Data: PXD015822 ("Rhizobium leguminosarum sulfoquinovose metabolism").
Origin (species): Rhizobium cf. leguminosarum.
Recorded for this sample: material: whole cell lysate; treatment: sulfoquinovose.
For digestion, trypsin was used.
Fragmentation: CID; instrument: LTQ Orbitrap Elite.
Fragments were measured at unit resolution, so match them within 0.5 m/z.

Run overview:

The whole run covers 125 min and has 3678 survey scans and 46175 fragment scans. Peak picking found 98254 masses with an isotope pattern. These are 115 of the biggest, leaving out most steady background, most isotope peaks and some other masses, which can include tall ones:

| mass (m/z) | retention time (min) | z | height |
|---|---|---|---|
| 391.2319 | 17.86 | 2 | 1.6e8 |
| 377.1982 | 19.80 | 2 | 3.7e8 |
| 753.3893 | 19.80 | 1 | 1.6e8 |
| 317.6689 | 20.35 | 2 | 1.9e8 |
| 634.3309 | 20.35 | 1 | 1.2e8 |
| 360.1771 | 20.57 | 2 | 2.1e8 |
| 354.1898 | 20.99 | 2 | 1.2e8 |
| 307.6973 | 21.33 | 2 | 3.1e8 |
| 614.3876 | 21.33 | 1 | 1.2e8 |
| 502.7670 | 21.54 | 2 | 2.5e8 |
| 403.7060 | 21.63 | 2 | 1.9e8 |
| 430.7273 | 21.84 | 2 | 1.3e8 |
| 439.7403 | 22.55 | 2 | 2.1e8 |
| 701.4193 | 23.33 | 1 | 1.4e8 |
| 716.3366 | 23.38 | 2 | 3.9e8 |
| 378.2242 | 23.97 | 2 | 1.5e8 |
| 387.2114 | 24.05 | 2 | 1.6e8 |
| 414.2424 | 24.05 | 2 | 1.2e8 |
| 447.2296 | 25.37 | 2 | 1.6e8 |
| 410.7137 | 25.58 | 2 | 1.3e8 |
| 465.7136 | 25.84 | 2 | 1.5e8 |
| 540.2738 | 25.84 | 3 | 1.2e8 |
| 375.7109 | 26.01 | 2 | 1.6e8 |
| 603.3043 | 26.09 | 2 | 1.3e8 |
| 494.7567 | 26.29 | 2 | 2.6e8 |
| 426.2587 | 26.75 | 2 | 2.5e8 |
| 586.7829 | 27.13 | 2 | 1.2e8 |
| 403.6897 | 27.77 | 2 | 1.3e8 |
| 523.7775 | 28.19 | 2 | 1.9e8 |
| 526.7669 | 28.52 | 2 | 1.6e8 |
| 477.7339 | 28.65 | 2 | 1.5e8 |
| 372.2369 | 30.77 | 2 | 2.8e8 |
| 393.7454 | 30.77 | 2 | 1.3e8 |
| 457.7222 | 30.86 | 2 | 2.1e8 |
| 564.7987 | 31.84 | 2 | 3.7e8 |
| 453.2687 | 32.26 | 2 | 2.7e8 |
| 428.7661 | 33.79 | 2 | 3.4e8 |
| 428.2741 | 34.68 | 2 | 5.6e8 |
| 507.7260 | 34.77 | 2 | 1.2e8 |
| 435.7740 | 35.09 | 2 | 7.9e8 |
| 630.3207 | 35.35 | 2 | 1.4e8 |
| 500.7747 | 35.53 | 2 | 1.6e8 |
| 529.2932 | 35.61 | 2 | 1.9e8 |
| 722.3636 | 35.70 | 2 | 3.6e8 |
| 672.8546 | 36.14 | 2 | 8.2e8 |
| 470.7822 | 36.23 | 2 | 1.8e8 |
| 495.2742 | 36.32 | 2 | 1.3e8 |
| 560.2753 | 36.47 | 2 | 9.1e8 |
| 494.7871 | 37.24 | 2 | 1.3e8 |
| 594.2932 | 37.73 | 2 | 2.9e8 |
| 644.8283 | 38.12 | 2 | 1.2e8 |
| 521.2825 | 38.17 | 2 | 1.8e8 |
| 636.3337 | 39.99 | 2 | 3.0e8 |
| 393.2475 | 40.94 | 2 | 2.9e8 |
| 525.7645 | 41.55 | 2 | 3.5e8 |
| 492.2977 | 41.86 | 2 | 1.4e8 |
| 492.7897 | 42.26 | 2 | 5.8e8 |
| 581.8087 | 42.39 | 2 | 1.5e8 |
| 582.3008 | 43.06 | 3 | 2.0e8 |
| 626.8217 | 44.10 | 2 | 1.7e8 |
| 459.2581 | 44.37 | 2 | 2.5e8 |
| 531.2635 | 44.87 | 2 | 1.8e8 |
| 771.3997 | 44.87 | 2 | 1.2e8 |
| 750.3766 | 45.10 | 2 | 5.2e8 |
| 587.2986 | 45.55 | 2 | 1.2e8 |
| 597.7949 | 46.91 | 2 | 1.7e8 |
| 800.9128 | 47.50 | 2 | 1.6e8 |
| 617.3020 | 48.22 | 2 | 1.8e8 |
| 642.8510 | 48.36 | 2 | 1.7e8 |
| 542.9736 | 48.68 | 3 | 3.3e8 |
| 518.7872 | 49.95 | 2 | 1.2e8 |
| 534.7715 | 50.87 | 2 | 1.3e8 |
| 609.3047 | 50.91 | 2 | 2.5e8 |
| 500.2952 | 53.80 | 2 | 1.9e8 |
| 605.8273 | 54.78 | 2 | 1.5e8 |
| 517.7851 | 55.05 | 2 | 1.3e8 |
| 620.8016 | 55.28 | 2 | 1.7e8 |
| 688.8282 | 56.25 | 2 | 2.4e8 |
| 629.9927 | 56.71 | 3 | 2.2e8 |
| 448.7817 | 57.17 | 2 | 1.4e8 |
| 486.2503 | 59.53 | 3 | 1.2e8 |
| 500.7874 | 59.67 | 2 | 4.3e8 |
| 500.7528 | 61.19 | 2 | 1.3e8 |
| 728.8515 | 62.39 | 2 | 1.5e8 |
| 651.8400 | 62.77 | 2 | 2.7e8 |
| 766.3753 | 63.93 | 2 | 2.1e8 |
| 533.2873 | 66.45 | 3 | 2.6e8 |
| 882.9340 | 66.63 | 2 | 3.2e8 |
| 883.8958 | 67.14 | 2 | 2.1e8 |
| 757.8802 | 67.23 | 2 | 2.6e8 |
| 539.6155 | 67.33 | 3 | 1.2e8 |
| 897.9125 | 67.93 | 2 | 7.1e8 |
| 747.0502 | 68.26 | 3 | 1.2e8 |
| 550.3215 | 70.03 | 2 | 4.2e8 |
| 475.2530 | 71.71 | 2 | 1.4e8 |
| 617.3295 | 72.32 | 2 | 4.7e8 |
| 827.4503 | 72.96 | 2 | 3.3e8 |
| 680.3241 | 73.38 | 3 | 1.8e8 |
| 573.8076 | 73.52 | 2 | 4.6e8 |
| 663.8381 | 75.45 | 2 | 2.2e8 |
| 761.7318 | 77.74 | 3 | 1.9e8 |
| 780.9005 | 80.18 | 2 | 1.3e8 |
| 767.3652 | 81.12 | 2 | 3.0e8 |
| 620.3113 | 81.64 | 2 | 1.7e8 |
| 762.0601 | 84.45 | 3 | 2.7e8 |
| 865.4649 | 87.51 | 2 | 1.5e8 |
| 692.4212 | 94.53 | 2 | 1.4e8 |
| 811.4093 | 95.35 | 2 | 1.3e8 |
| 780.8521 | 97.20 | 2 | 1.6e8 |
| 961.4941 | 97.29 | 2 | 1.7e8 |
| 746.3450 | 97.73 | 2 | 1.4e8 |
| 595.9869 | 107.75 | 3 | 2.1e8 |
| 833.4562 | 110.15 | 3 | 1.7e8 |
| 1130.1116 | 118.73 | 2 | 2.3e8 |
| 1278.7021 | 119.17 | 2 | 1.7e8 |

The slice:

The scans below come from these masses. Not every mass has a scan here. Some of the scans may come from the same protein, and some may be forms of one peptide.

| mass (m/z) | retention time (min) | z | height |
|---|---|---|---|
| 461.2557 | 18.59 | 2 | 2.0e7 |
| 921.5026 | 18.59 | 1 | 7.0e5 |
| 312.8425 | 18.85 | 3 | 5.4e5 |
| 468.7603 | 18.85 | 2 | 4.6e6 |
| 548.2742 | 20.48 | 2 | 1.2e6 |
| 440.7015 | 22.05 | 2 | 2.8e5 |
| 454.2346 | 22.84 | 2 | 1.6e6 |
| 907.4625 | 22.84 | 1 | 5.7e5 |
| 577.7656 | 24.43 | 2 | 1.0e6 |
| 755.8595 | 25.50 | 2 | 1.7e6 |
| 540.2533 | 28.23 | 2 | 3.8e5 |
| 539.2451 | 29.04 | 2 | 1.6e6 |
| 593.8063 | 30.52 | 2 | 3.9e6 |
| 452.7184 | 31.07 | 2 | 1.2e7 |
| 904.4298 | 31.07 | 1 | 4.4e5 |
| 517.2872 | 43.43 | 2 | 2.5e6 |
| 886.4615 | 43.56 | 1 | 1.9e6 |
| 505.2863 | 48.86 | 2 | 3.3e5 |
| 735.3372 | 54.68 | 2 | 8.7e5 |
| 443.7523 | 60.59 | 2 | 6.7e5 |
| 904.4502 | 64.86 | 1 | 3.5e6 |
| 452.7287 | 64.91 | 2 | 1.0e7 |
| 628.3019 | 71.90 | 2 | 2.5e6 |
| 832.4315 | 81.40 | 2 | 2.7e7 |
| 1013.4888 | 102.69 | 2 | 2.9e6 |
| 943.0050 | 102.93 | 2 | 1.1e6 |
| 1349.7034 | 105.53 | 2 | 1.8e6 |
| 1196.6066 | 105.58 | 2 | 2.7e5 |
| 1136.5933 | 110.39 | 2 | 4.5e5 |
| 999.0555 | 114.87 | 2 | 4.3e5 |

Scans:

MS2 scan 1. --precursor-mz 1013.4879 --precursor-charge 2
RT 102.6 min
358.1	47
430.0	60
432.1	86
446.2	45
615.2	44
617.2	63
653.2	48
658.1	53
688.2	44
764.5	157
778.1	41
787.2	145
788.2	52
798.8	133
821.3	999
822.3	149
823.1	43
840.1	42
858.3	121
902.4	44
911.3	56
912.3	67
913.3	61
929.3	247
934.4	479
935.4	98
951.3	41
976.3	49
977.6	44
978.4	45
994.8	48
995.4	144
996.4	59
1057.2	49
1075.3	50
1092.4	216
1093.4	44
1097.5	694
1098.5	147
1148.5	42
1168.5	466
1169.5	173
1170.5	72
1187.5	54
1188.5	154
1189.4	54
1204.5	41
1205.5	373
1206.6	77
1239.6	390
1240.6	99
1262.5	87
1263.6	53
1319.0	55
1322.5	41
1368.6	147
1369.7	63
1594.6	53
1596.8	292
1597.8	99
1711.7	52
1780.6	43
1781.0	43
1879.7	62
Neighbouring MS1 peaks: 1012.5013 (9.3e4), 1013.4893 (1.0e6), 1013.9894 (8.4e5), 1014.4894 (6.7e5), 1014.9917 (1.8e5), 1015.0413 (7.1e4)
Assigned peaks:
432.1  y3
617.2  y5
764.5  y6
821.3  y7
934.4  y8
1097.5  y9
1168.5  y10
1239.6  y11
1368.6  y12
1596.8  y14
798.8  y14++
1711.7  y15
430.0  b4
658.1  b6
787.2  b7
858.3  b8
929.3  b9
1092.4  b10
1205.5  b11
1262.5  b12
1594.6  b15
1879.7  b17
911.3  b9-H2O
912.3  b9-NH3
1187.5  b11-H2O
1188.5  b11-NH3
788.2  b7 M+1
822.3  y7 M+1
935.4  y8 M+1
1093.4  b10 M+1
1098.5  y9 M+1
1169.5  y10 M+1
1189.4  b11-NH3 M+1
1206.6  b11 M+1
1240.6  y11 M+1
1263.6  b12 M+1
1369.7  y12 M+1
1597.8  y14 M+1
Possible peptides:
* VTNDPMEAAYIGFNAWVK (prob. 99%)

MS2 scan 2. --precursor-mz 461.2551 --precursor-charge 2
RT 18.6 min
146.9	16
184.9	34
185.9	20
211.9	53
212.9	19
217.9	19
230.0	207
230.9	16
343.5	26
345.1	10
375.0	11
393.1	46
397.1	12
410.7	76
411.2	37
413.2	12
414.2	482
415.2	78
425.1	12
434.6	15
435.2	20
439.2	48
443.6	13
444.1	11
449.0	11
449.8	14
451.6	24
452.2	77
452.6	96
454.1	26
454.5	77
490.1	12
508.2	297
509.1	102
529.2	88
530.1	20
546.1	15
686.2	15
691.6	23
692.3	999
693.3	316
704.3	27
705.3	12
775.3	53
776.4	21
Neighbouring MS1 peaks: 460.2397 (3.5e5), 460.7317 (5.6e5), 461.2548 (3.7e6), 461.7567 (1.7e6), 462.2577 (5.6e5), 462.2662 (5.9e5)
Assigned peaks:
414.2  y4
529.2  y5
692.3  y6
410.7  y7++
230.0  b2
393.1  b3
508.2  b4
704.3  b6
775.3  b7
211.9  b2-H2O
452.2  precursor-H2O++
415.2  y4 M+1
509.1  b4 M+1
530.1  y5 M+1
693.3  y6 M+1
705.3  b6 M+1
776.4  b7 M+1
Possible peptides:
* TKYDPVAK (prob. 99%)

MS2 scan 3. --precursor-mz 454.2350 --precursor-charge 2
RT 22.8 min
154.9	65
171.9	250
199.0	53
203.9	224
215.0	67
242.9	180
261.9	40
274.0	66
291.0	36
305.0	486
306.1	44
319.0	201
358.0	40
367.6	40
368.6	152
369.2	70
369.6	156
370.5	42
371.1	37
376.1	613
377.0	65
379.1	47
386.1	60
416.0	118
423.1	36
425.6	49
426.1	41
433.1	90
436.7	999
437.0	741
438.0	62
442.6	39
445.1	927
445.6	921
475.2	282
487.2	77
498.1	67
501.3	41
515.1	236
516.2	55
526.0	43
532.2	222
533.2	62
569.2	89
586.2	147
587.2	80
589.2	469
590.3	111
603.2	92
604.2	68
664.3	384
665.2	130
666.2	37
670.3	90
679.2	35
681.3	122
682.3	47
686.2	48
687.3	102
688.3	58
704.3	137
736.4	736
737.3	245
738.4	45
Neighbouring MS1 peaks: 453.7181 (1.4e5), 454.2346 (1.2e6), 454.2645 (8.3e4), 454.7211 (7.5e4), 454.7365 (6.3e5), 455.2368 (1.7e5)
Assigned peaks:
203.9  y2
305.0  y3
376.1  y4
475.2  y5
589.2  y6
736.4  y7
368.6  y7++
425.6  y8++
171.9  b2
319.0  b3
433.1  b4
532.2  b5
603.2  b6
704.3  b7
358.0  y4-H2O
154.9  b2-NH3
416.0  b4-NH3
515.1  b5-NH3
586.2  b6-NH3
686.2  b7-H2O
687.3  b7-NH3
291.0  a3
445.1  precursor-H2O++
377.0  y4 M+1
516.2  b5-NH3 M+1
533.2  b5 M+1
590.3  y6 M+1
688.3  b7-NH3 M+1
737.3  y7 M+1
Possible peptides:
* GNFNVATGK (prob. 99%)

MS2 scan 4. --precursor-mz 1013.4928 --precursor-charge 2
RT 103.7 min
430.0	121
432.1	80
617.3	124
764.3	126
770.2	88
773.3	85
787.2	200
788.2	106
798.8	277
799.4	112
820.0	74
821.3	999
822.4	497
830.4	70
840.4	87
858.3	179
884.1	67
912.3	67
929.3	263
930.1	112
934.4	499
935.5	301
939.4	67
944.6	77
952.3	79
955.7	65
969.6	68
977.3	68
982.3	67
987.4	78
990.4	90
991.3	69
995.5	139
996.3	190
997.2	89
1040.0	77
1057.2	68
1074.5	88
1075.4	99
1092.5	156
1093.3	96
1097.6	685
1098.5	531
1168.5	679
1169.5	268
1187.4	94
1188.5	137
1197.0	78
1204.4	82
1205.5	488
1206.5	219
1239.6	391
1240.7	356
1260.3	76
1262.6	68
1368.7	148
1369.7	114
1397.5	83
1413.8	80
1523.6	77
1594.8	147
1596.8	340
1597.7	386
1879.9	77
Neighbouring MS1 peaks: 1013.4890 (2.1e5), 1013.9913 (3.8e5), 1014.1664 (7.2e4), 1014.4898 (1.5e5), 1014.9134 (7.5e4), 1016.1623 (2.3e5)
The same precursor as scan 1. Recurring here: that scan's y7, y8, y9, y10, y11, y12, y14 and y14++.
Assigned peaks:
432.1  y3
617.3  y5
764.3  y6
821.3  y7
934.4  y8
1097.6  y9
1168.5  y10
1239.6  y11
1368.7  y12
1596.8  y14
798.8  y14++
787.2  b7
858.3  b8
929.3  b9
1092.5  b10
1205.5  b11
1262.6  b12
1523.6  b14
1594.8  b15
1879.9  b17
770.2  b7-NH3
840.4  b8-H2O
912.3  b9-NH3
1074.5  b10-H2O
1075.4  b10-NH3
1188.5  b11-NH3
830.4  a8
788.2  b7 M+1
822.4  y7 M+1
930.1  b9 M+1
935.5  y8 M+1
1093.3  b10 M+1
1098.5  y9 M+1
1169.5  y10 M+1
1206.5  b11 M+1
1240.7  y11 M+1
1369.7  y12 M+1
1597.7  y14 M+1
Possible peptides:
* VTNDPMEAAYIGFNAWVK (prob. 99%)

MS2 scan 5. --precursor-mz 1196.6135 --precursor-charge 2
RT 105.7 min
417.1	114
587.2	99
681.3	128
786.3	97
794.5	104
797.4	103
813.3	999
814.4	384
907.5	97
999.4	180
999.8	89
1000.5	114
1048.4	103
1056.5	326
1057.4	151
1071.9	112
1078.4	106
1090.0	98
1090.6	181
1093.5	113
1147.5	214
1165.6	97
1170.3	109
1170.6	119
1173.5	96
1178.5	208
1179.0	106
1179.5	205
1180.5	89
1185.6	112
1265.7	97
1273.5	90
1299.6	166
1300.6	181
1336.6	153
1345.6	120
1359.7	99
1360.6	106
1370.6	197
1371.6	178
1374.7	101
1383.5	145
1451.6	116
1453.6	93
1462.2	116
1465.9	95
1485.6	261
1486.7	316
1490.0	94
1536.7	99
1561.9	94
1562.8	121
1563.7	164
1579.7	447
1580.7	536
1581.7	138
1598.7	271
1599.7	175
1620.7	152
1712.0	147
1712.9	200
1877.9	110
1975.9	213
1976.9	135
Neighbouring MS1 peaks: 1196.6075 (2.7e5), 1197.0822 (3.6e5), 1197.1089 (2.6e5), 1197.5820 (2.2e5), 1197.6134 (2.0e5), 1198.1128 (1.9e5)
Assigned peaks:
417.1  y3
587.2  y5
813.3  y7
999.4  y8
1056.5  y9
1185.6  y10
1299.6  y11
1370.6  y12
1485.6  y13
1598.7  y14
1090.0  y20++
681.3  b8
794.5  b9
907.5  b10
1093.5  b12
1336.6  b14
1579.7  b16
1975.9  b20
1580.7  y14-H2O
1877.9  y17-H2O
814.4  y7 M+1
1057.4  y9 M+1
1371.6  y12 M+1
1599.7  y14 M+1
1976.9  b20 M+1
Possible peptides:
* AAAPDAAIILDANEGWPEAVLER (prob. 99%)

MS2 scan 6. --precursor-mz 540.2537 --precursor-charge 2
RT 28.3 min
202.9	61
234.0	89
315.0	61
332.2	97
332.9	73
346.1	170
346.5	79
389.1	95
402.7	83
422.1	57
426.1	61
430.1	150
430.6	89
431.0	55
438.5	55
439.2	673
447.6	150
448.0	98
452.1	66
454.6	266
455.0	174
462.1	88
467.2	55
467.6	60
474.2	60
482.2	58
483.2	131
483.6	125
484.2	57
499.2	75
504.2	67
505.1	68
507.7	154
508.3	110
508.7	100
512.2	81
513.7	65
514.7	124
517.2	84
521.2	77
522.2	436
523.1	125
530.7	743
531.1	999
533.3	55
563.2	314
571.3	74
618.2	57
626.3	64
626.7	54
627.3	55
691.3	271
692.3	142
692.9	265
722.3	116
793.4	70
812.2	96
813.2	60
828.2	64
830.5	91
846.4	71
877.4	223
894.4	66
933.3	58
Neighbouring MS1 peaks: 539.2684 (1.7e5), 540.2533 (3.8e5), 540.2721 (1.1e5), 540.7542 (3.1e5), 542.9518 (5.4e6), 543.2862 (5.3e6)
Assigned peaks:
234.0  y2
462.1  y4
563.2  y5
691.3  y6
346.1  y6++
877.4  y7
439.2  y7++
202.9  b2
389.1  b3
517.2  b4
618.2  b5
846.4  b7
933.3  b8
499.2  b4-H2O
531.1  precursor-H2O++
692.3  y6 M+1
Possible peptides:
* SDWQTEVSK (prob. 99%)

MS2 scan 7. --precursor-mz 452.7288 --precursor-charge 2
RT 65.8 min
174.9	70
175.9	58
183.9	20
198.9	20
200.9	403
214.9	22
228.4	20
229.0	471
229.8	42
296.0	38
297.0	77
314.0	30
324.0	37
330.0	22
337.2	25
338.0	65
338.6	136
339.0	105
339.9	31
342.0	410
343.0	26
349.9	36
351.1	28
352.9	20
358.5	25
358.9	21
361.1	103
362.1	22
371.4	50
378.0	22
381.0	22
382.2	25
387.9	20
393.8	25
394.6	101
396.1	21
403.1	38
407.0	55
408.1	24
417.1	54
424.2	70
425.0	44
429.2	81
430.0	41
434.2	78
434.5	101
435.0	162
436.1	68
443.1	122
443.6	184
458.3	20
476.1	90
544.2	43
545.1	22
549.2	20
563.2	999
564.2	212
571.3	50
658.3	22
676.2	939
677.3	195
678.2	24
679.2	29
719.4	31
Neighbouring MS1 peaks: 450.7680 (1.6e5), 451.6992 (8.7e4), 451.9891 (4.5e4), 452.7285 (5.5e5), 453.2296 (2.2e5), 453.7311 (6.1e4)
Assigned peaks:
174.9  y1
361.1  y2
476.1  y3
563.2  y4
676.2  y5
338.6  y5++
229.0  b2
342.0  b3
429.2  b4
544.2  b5
658.3  y5-H2O
324.0  b3-H2O
200.9  a2
314.0  a3
443.6  precursor-H2O++
362.1  y2 M+1
564.2  y4 M+1
677.3  y5 M+1
Possible peptides:
* DLISDWR (prob. 99%)

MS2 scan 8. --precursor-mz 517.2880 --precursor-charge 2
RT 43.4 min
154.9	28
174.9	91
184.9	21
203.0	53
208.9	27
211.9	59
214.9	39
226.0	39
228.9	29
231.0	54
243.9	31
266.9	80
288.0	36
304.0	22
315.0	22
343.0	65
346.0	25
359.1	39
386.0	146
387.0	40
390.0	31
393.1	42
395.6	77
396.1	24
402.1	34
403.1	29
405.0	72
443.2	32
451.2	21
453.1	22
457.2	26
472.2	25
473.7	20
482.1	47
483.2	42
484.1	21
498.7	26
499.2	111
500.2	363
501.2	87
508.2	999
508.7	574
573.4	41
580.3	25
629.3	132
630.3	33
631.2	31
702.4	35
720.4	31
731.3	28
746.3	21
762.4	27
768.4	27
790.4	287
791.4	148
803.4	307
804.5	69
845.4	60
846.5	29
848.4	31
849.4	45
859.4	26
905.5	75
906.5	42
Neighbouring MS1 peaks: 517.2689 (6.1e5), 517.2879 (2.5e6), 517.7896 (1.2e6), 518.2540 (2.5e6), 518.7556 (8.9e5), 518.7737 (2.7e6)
Assigned peaks:
174.9  y1
288.0  y2
359.1  y3
472.2  y4
573.4  y5
702.4  y6
803.4  y7
231.0  b2
746.3  b7
859.4  b8
443.2  b4-H2O
203.0  a2
304.0  a3
508.2  precursor-H2O++
804.5  y7 M+1
Possible peptides:
* VMTETLAIR (prob. 90%)

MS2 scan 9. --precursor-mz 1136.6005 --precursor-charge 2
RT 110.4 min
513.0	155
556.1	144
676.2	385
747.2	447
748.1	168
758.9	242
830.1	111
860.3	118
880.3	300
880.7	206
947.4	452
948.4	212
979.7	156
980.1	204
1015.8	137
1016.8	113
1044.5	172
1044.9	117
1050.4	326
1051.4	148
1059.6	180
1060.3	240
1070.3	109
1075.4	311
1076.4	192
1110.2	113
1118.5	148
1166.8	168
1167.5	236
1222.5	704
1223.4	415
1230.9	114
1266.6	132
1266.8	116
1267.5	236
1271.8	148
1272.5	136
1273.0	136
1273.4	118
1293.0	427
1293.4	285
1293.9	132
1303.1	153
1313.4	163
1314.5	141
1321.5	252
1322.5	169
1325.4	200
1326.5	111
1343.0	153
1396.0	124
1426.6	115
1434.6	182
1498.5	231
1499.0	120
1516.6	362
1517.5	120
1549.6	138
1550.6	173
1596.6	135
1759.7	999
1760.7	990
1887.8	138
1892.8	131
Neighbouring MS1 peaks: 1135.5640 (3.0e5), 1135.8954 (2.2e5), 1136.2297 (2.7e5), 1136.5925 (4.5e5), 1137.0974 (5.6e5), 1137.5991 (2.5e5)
Assigned peaks:
676.2  y7
747.2  y8
860.3  y9
947.4  y10
1075.4  y11
1222.5  y12
1321.5  y13
1434.6  y14
1549.6  y15
1759.7  y17
880.3  y17++
1887.8  y19
980.1  y20++
1044.5  y21++
513.0  b6
1050.4  b11
1325.4  b13
1596.6  b16
748.1  y8 M+1
948.4  y10 M+1
1051.4  b11 M+1
1076.4  y11 M+1
1223.4  y12 M+1
1322.5  y13 M+1
1326.5  b13 M+1
1760.7  y17 M+1
Possible peptides:
* AIEAGAPLDLVFQSIAGSEAANK (prob. 90%)

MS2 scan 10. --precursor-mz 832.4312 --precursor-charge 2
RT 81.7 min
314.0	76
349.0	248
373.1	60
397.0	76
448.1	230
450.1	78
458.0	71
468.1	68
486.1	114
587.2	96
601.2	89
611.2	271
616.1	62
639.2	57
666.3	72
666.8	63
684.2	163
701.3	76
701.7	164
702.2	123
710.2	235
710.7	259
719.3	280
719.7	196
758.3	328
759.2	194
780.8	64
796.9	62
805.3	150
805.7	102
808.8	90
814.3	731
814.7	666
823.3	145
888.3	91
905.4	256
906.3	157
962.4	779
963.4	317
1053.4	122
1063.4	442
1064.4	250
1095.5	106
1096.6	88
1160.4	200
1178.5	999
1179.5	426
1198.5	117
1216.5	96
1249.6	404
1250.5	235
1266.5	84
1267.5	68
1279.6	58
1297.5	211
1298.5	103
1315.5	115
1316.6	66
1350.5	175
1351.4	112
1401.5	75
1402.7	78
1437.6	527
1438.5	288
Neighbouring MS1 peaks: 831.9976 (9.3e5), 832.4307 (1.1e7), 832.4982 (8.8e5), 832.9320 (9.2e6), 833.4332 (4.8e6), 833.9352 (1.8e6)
Assigned peaks:
349.0  y3
448.1  y4
611.2  y5
758.3  y6
905.4  y7
962.4  y8
1063.4  y9
1178.5  y10
1249.6  y11
1350.5  y12
1437.6  y13
719.3  y13++
314.0  b3
486.1  b5
601.2  b6
702.2  b7
1053.4  b10
1216.5  b11
1315.5  b12
1160.4  y10-H2O
616.1  y11-H2O++
666.8  y12-H2O++
710.2  y13-H2O++
397.0  b4-H2O
468.1  b5-H2O
684.2  b7-H2O
1198.5  b11-H2O
1297.5  b12-H2O
888.3  b9-H2O or y7-NH3
823.3  precursor-H2O++
963.4  y8 M+1
1064.4  y9 M+1
1179.5  y10 M+1
1250.5  y11 M+1
1298.5  b12-H2O M+1
1316.6  b12 M+1
1351.4  y12 M+1
1438.5  y13 M+1
Possible peptides:
* LLSTADTGFFYVTTK (prob. 99%)

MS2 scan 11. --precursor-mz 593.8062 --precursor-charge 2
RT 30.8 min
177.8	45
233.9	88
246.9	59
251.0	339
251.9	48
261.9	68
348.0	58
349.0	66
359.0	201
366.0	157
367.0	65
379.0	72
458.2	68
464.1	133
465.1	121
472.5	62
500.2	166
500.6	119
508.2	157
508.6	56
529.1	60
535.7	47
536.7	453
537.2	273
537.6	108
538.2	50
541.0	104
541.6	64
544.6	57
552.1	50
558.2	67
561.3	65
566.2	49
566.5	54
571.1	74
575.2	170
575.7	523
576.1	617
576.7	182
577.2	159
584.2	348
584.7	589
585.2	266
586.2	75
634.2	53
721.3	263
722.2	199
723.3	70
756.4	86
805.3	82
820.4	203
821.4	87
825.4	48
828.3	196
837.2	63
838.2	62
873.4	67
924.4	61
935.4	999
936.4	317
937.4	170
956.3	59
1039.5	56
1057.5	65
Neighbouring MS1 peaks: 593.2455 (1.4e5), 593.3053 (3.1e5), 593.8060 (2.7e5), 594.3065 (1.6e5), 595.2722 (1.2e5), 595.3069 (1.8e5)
Assigned peaks:
261.9  y2
634.2  y5
721.3  y6
820.4  y7
935.4  y8
536.7  y9++
251.0  b2
366.0  b3
465.1  b4
552.1  b5
825.4  b7
924.4  b8
348.0  b3-H2O
349.0  b3-NH3
584.2  precursor-H2O++
821.4  y7 M+1
936.4  y8 M+1
Possible peptides:
* LHDVSC[+57.0215]LVSR with an M+1 precursor (prob. 90%)

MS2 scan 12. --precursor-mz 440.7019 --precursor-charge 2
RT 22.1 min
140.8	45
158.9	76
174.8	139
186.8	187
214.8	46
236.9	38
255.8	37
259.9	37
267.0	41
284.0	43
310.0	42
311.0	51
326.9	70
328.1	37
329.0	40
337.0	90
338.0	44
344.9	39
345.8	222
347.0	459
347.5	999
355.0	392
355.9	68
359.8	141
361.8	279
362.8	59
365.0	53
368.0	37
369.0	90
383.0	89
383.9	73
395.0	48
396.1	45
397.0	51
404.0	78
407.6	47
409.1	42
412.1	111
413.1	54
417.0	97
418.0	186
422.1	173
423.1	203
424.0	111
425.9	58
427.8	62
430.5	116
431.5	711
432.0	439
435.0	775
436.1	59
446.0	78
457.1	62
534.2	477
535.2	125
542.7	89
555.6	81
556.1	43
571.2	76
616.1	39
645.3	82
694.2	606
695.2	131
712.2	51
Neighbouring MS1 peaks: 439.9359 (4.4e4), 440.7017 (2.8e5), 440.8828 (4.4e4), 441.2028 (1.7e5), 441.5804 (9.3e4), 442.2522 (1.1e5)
Assigned peaks:
174.8  y1
435.0  y3
534.2  y4
694.2  y5
347.5  y5++
412.1  y6++
186.8  b2
347.0  b3
446.0  b4
417.0  y3-H2O
329.0  b3-H2O
158.9  a2
418.0  y3-NH3 or a4
431.5  precursor-H2O++
436.1  y3 M+1
535.2  y4 M+1
695.2  y5 M+1
Possible peptides:
* GEC[+57.0215]VPYR (prob. 90%)

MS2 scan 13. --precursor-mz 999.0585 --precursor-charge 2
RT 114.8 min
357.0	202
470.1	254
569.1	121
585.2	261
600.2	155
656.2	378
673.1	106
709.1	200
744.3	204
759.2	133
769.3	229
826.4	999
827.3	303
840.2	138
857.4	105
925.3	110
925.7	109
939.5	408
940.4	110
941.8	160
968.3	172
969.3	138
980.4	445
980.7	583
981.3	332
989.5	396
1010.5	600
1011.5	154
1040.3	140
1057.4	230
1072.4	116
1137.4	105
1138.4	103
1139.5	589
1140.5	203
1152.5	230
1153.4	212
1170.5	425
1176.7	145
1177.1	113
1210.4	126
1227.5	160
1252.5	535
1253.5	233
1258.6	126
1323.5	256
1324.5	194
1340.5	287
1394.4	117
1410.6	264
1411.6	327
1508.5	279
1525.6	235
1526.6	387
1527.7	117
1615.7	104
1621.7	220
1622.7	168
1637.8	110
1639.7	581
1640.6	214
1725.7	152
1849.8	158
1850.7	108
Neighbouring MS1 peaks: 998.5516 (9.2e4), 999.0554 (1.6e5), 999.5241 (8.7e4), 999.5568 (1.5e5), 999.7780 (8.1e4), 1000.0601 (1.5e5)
Assigned peaks: no ion series assigned
Possible peptides: none found

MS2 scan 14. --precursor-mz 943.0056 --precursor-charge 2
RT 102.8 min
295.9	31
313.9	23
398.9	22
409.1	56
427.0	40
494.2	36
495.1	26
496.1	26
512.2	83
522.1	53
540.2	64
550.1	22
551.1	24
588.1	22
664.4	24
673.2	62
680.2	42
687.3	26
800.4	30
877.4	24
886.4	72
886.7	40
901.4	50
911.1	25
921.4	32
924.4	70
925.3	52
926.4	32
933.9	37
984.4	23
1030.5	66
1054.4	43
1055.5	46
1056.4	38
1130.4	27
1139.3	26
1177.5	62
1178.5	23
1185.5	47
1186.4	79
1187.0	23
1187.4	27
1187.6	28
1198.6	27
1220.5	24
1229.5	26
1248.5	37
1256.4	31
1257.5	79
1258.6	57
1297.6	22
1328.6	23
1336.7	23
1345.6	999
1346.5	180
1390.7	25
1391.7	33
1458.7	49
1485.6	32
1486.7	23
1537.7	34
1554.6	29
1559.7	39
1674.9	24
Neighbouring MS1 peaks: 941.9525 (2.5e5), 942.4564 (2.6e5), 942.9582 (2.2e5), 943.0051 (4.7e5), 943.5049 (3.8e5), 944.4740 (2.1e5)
Assigned peaks:
588.1  y5
687.3  y6
800.4  y7
901.4  y8
1030.5  y9
1177.5  y10
1248.5  y11
1345.6  y12
1458.7  y13
1559.7  y14
1674.9  y15
886.4  y16++
427.0  b4
540.2  b5
984.4  b9
1198.6  b11
1297.6  b12
1554.6  b14
1328.6  y12-NH3
409.1  b4-H2O
1537.7  b14-NH3
512.2  a5
933.9  precursor-H2O++
1178.5  y10 M+1
1346.5  y12 M+1
Possible peptides:
* IPDTLPAFETLVQEGVR (prob. 99%)

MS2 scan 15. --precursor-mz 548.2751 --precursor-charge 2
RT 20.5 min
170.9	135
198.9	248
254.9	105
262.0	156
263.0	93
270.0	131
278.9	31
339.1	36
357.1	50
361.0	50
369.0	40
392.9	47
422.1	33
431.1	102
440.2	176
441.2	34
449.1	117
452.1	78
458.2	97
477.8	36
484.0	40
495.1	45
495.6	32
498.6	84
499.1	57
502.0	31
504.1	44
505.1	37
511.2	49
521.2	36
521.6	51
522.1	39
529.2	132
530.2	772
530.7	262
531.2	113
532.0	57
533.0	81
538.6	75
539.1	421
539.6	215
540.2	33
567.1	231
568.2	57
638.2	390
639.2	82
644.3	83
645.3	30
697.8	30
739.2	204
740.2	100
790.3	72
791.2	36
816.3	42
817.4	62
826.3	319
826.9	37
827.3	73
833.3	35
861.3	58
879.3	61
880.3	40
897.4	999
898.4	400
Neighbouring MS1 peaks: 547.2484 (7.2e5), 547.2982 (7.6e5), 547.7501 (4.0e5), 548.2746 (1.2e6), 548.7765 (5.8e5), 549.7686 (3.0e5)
Assigned peaks:
452.1  y3
567.1  y4
638.2  y5
739.2  y6
826.3  y7
897.4  y8
449.1  y8++
498.6  y9++
270.0  b3
357.1  b4
458.2  b5
529.2  b6
644.3  b7
879.3  y8-H2O
339.1  b4-H2O
440.2  b5-H2O
511.2  b6-H2O
170.9  a2
539.1  precursor-H2O++
441.2  b5-H2O M+1
568.2  y4 M+1
639.2  y5 M+1
645.3  b7 M+1
740.2  y6 M+1
898.4  y8 M+1
Possible peptides:
* VVASTADYNR (prob. 99%)

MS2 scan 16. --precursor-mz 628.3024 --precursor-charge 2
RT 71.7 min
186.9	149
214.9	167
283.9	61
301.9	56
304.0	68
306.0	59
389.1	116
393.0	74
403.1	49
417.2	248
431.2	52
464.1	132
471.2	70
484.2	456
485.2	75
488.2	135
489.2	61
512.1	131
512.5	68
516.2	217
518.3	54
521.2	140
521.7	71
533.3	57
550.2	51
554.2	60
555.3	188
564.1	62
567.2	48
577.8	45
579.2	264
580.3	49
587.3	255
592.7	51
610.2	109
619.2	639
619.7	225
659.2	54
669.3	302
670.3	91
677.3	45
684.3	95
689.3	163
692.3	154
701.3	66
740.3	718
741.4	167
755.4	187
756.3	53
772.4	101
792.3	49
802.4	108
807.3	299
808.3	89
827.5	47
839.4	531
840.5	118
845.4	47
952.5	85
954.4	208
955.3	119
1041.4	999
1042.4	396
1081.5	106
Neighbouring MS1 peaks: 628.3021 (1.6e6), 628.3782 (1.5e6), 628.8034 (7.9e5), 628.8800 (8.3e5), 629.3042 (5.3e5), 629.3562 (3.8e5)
Assigned peaks: no ion series assigned
Possible peptides: not identified

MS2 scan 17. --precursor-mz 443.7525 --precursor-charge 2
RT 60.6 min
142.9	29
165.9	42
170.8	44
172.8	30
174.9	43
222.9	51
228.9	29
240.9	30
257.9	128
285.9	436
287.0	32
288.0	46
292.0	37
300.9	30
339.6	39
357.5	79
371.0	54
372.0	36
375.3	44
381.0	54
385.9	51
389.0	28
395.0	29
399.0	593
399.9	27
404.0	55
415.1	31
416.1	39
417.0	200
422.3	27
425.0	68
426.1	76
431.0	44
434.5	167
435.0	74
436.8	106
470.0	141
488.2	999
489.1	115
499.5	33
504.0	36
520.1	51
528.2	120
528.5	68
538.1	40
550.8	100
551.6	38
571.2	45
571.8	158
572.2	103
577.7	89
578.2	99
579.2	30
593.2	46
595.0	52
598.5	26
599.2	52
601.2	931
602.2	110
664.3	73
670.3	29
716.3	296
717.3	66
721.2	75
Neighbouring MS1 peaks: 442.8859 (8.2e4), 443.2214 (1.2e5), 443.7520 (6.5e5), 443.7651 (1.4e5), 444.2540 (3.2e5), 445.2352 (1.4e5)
Assigned peaks:
174.9  y1
288.0  y2
417.0  y3
488.2  y4
601.2  y5
285.9  b3
399.0  b4
470.0  b5
599.2  b6
381.0  b4-H2O
257.9  a3
434.5  precursor-H2O++
399.9  b4 M+1
489.1  y4 M+1
602.2  y5 M+1
Possible peptides:
* DGLLAEIR (prob. 99%)

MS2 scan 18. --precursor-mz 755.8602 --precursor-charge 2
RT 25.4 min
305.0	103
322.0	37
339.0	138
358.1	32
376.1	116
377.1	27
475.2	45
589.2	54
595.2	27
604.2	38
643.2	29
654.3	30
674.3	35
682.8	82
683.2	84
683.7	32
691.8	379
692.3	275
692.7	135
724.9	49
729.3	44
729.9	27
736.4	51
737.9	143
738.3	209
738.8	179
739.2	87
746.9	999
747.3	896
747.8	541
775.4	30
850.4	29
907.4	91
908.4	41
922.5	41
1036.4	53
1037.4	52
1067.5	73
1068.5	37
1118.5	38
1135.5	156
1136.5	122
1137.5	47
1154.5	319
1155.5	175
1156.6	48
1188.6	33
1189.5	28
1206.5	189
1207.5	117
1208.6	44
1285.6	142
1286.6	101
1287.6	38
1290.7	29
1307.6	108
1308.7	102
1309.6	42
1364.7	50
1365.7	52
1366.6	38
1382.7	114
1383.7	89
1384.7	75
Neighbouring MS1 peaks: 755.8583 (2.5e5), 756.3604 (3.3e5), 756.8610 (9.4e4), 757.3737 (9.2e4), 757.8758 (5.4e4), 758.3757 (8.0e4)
Relative to scan 3, this peptide measures about 603.25 Da heavier. Recurring here: that scan's y3, y4, y5, y6 and y7. Moved by the same mass: scan 3's b2 to 775.4 (b7 here), b3 to 922.5 (b8 here), b4 to 1036.4 (b9 here), b5 to 1135.5 (b10 here), b6 to 1206.5 (b11 here).
Assigned peaks:
305.0  y3
376.1  y4
475.2  y5
589.2  y6
736.4  y7
850.4  y8
907.4  y9
1067.5  y10
1154.5  y11
1285.6  y12
1382.7  y13
691.8  y13++
604.2  b5
775.4  b7
922.5  b8
1036.4  b9
1135.5  b10
1206.5  b11
1307.6  b12
339.0  b3-H2O
1118.5  b10-NH3
1188.6  b11-H2O
1290.7  b12-NH3
682.8  b13++ or y13-H2O++
746.9  precursor-H2O++
377.1  y4 M+1
908.4  y9 M+1
1068.5  y10 M+1
1155.5  y11 M+1
1207.5  b11 M+1
1286.6  y12 M+1
1308.7  b12 M+1
1383.7  y13 M+1
Possible peptides:
* KPMSC[+57.0215]GNFNVATGK (prob. 99%)

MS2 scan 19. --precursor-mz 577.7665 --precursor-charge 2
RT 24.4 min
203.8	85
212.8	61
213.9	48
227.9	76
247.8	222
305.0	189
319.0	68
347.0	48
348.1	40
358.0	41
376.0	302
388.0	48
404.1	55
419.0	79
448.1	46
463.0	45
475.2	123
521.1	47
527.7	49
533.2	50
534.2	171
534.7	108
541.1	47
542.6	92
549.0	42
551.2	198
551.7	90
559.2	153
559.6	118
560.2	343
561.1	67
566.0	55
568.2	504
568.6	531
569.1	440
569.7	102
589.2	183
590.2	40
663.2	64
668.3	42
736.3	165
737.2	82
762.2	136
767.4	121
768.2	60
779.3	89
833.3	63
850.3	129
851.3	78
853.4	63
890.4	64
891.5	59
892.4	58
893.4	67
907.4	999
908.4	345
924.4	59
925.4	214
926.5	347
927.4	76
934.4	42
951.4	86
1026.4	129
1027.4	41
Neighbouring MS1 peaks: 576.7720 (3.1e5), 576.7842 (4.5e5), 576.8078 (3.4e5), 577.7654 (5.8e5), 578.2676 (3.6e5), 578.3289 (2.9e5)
Compared with scan 3, the neutral mass is about 247.06 Da heavier. The peaks in common include that scan's y4, y5, y6 and y7. Moved by the same mass: that scan's b2 to 419.0 (b4 here), b3 to 566.0 (b5 here), b5 to 779.3 (b7 here), b7 to 951.4 (b9 here).
Assigned peaks:
376.0  y4
475.2  y5
589.2  y6
736.3  y7
907.4  y9
534.2  y10++
247.8  b2
419.0  b4
566.0  b5
779.3  b7
951.4  b9
358.0  y4-H2O
890.4  y9-NH3
663.2  b6-NH3
762.2  b7-NH3
305.0  b3 or y3
850.3  b8 or y8
568.6  precursor-H2O++
590.2  y6 M+1
737.2  y7 M+1
908.4  y9 M+1
Possible peptides:
* SC[+57.0215]GNFNVATGK (prob. 99%)

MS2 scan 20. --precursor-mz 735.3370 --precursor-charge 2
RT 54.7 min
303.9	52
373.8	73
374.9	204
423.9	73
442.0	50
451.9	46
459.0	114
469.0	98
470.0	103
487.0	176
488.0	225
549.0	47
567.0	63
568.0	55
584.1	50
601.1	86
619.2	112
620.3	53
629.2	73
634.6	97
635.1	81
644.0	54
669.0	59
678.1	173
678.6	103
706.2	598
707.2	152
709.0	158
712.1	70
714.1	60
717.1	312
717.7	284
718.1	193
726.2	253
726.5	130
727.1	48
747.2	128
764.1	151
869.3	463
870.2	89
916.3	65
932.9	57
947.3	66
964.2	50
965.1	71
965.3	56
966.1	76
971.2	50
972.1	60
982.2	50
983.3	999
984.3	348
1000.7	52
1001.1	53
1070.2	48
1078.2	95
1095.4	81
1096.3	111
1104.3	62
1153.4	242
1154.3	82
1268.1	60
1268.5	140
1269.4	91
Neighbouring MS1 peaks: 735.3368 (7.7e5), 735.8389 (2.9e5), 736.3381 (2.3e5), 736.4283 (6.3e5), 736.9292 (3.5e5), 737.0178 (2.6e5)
Assigned peaks:
303.9  y2
374.9  y3
488.0  y4
619.2  y5
706.2  y6
869.3  y7
983.3  y8
1096.3  y9
1153.4  y10
1268.5  y11
634.6  y11++
678.1  y12++
373.8  b4
487.0  b5
601.1  b6
764.1  b7
982.2  b9
1095.4  b10
469.0  b5-H2O
470.0  b5-NH3
584.1  b6-NH3
747.2  b7-NH3
964.2  b9-H2O
965.1  b9-NH3
1078.2  b10-NH3
459.0  a5
726.2  precursor-H2O++
620.3  y5 M+1
707.2  y6 M+1
870.2  y7 M+1
984.3  y8 M+1
1154.3  y10 M+1
1269.4  y11 M+1
Possible peptides:
* NSDGINYSMLAER (prob. 99%)

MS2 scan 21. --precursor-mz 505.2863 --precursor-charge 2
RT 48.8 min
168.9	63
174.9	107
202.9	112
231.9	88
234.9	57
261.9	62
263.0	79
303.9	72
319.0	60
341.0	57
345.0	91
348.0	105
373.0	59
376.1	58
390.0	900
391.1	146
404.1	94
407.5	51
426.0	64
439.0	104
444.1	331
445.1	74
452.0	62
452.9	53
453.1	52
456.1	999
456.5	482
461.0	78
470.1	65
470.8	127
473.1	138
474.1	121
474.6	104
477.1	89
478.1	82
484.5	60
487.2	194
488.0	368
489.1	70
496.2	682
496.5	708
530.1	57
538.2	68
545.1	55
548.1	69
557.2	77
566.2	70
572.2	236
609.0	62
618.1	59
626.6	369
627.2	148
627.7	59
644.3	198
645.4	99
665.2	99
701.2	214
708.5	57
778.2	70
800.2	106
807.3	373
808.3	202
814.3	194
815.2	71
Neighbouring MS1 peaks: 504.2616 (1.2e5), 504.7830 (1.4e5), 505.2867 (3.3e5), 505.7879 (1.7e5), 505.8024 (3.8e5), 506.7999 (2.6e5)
Assigned peaks:
231.9  y2
345.0  y3
444.1  y4
557.2  y5
644.3  y6
807.3  y7
404.1  y7++
202.9  b2
566.2  b5
665.2  b6
778.2  b7
348.0  b3-H2O
548.1  b5-H2O
538.2  a5
174.9  y1 or a2
496.5  precursor-H2O++
445.1  y4 M+1
645.4  y6 M+1
808.3  y7 M+1
Possible peptides:
* TTYSIVLGR (prob. 99%)

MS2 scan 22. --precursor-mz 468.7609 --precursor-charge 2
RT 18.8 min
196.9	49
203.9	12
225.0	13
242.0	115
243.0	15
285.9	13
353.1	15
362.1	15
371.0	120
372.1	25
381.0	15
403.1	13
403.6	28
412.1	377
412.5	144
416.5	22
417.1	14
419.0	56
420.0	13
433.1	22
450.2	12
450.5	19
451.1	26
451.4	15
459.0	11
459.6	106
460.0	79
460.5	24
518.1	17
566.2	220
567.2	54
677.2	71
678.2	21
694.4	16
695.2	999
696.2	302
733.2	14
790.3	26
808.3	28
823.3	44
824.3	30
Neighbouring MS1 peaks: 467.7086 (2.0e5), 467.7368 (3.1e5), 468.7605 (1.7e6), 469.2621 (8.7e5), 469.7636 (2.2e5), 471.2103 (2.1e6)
Assigned peaks:
419.0  y5
566.2  y6
695.2  y7
823.3  y8
412.1  y8++
242.0  b2
371.0  b3
790.3  b8
677.2  y7-H2O
459.6  precursor-H2O++
372.1  b3 M+1
420.0  y5 M+1
567.2  y6 M+1
696.2  y7 M+1
824.3  y8 M+1
Possible peptides:
* IKEFGSAGK (prob. 99%)

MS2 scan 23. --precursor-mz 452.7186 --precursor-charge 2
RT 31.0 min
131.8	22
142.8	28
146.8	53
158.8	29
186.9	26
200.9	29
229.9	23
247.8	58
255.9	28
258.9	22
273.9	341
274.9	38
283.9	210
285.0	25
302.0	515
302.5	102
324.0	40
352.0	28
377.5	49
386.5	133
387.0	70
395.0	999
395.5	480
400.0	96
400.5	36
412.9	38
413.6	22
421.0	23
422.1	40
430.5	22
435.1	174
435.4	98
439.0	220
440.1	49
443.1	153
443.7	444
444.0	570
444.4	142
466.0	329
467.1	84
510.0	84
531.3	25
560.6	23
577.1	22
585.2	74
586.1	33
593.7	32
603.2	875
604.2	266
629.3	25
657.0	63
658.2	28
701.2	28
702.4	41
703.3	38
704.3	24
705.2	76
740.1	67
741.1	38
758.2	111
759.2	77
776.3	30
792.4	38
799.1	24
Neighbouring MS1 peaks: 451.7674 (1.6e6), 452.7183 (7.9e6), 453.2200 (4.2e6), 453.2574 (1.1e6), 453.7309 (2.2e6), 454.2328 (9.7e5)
Assigned peaks:
146.8  y1
395.0  y3
466.0  y4
603.2  y5
302.5  y5++
395.5  y6++
302.0  b2
439.0  b3
510.0  b4
657.0  b5
758.2  b6
585.2  y5-H2O
283.9  b2-H2O
421.0  b3-H2O
740.1  b6-H2O
273.9  a2
444.0  precursor-H2O++
158.8  imm. W
440.1  b3 M+1
467.1  y4 M+1
604.2  y5 M+1
658.2  b5 M+1
741.1  b6-H2O M+1
Possible peptides:
* DWHAFTK (prob. 99%)

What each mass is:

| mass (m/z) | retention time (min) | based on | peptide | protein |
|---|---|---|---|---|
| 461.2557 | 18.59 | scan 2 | TKYDPVAK | rpmG |
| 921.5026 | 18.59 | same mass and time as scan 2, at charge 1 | TKYDPVAK | rpmG |
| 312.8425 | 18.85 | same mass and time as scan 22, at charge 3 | IKEFGSAGK | Urea ABC transporter substrate-binding protein (A0A154II60) |
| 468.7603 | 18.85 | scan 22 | IKEFGSAGK | Urea ABC transporter substrate-binding protein (A0A154II60) |
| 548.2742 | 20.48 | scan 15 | VVASTADYNR | LPS export ABC transporter periplasmic protein LptC (A0A444HPA5) |
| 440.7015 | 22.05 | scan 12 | GEC[+57.0215]VPYR | Dipeptide epimerase (A0A154ID83) |
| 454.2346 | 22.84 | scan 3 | GNFNVATGK | Urea ABC transporter substrate-binding protein (A0A154II60) |
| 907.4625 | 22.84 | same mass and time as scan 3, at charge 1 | GNFNVATGK | Urea ABC transporter substrate-binding protein (A0A154II60) |
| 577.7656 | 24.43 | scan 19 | SC[+57.0215]GNFNVATGK | Urea ABC transporter substrate-binding protein (A0A154II60) |
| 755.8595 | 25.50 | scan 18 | KPMSC[+57.0215]GNFNVATGK | Urea ABC transporter substrate-binding protein (A0A154II60) |
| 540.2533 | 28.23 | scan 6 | SDWQTEVSK | Urea ABC transporter substrate-binding protein (A0A154II60) |
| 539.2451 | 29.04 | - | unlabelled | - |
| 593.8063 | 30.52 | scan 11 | LHDVSC[+57.0215]LVSR with an M+1 precursor | gcvT |
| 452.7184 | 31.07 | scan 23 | DWHAFTK | Urea ABC transporter substrate-binding protein (A0A154II60) |
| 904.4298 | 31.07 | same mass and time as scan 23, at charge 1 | DWHAFTK | Urea ABC transporter substrate-binding protein (A0A154II60) |
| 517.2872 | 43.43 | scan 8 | VMTETLAIR | metAA |
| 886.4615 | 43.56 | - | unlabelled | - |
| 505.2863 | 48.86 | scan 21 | TTYSIVLGR | eutB |
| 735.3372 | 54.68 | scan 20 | NSDGINYSMLAER | LPS export ABC transporter periplasmic protein LptC (A0A444HPA5) |
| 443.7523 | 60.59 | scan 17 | DGLLAEIR | Dipeptide epimerase (A0A154ID83) |
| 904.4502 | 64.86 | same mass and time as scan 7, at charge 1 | DLISDWR | Urea ABC transporter substrate-binding protein (A0A154II60) |
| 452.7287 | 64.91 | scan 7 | DLISDWR | Urea ABC transporter substrate-binding protein (A0A154II60) |
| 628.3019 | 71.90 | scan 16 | unlabelled | - |
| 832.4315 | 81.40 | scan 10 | LLSTADTGFFYVTTK | rpmG |
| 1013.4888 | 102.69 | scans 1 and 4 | VTNDPMEAAYIGFNAWVK | Urea ABC transporter substrate-binding protein (A0A154II60) |
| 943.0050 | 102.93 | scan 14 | IPDTLPAFETLVQEGVR | metAA |
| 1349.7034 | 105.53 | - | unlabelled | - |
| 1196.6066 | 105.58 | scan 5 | AAAPDAAIILDANEGWPEAVLER | Dipeptide epimerase (A0A154ID83) |
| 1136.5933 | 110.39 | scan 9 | AIEAGAPLDLVFQSIAGSEAANK | eutB |
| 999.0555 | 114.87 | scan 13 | unlabelled | - |

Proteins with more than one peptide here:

- Scans 1, 3, 4, 6, 7, 18, 19, 22 and 23: 8 peptides of Urea ABC transporter substrate-binding protein (A4A59_02600, A0A154II60, Rhizobium leguminosarum). These scans cover residues 209-226, 300-306, 311-328 and 404-424 of its 430 residues.
- Scans 2 and 10: 2 peptides of Large ribosomal subunit protein bL33 (rpmG, A0A154ICP1, Rhizobium leguminosarum). These scans cover residues 11-25 and 37-44 of its 55 residues.
- Scans 5, 12 and 17: 3 peptides of Dipeptide epimerase (A4A59_27420, A0A154ID83, Rhizobium leguminosarum). These scans cover residues 44-50, 165-187 and 209-216 of its 327 residues.
- Scans 8 and 14: 2 peptides of Homoserine O-acetyltransferase (metAA, B5ZU74, Rhizobium leguminosarum). These scans cover residues 5-30 of its 307 residues.
- Scans 9 and 21: 2 peptides of Ethanolamine ammonia-lyase large subunit (eutB, A0A179BYV0, Rhizobium leguminosarum). These scans cover residues 19-27 and 252-274 of its 482 residues.
- Scans 15 and 20: 2 peptides of LPS export ABC transporter periplasmic protein LptC (EHI47_28150, A0A444HPA5, Rhizobium leguminosarum). These scans cover residues 86-98 and 128-137 of its 221 residues.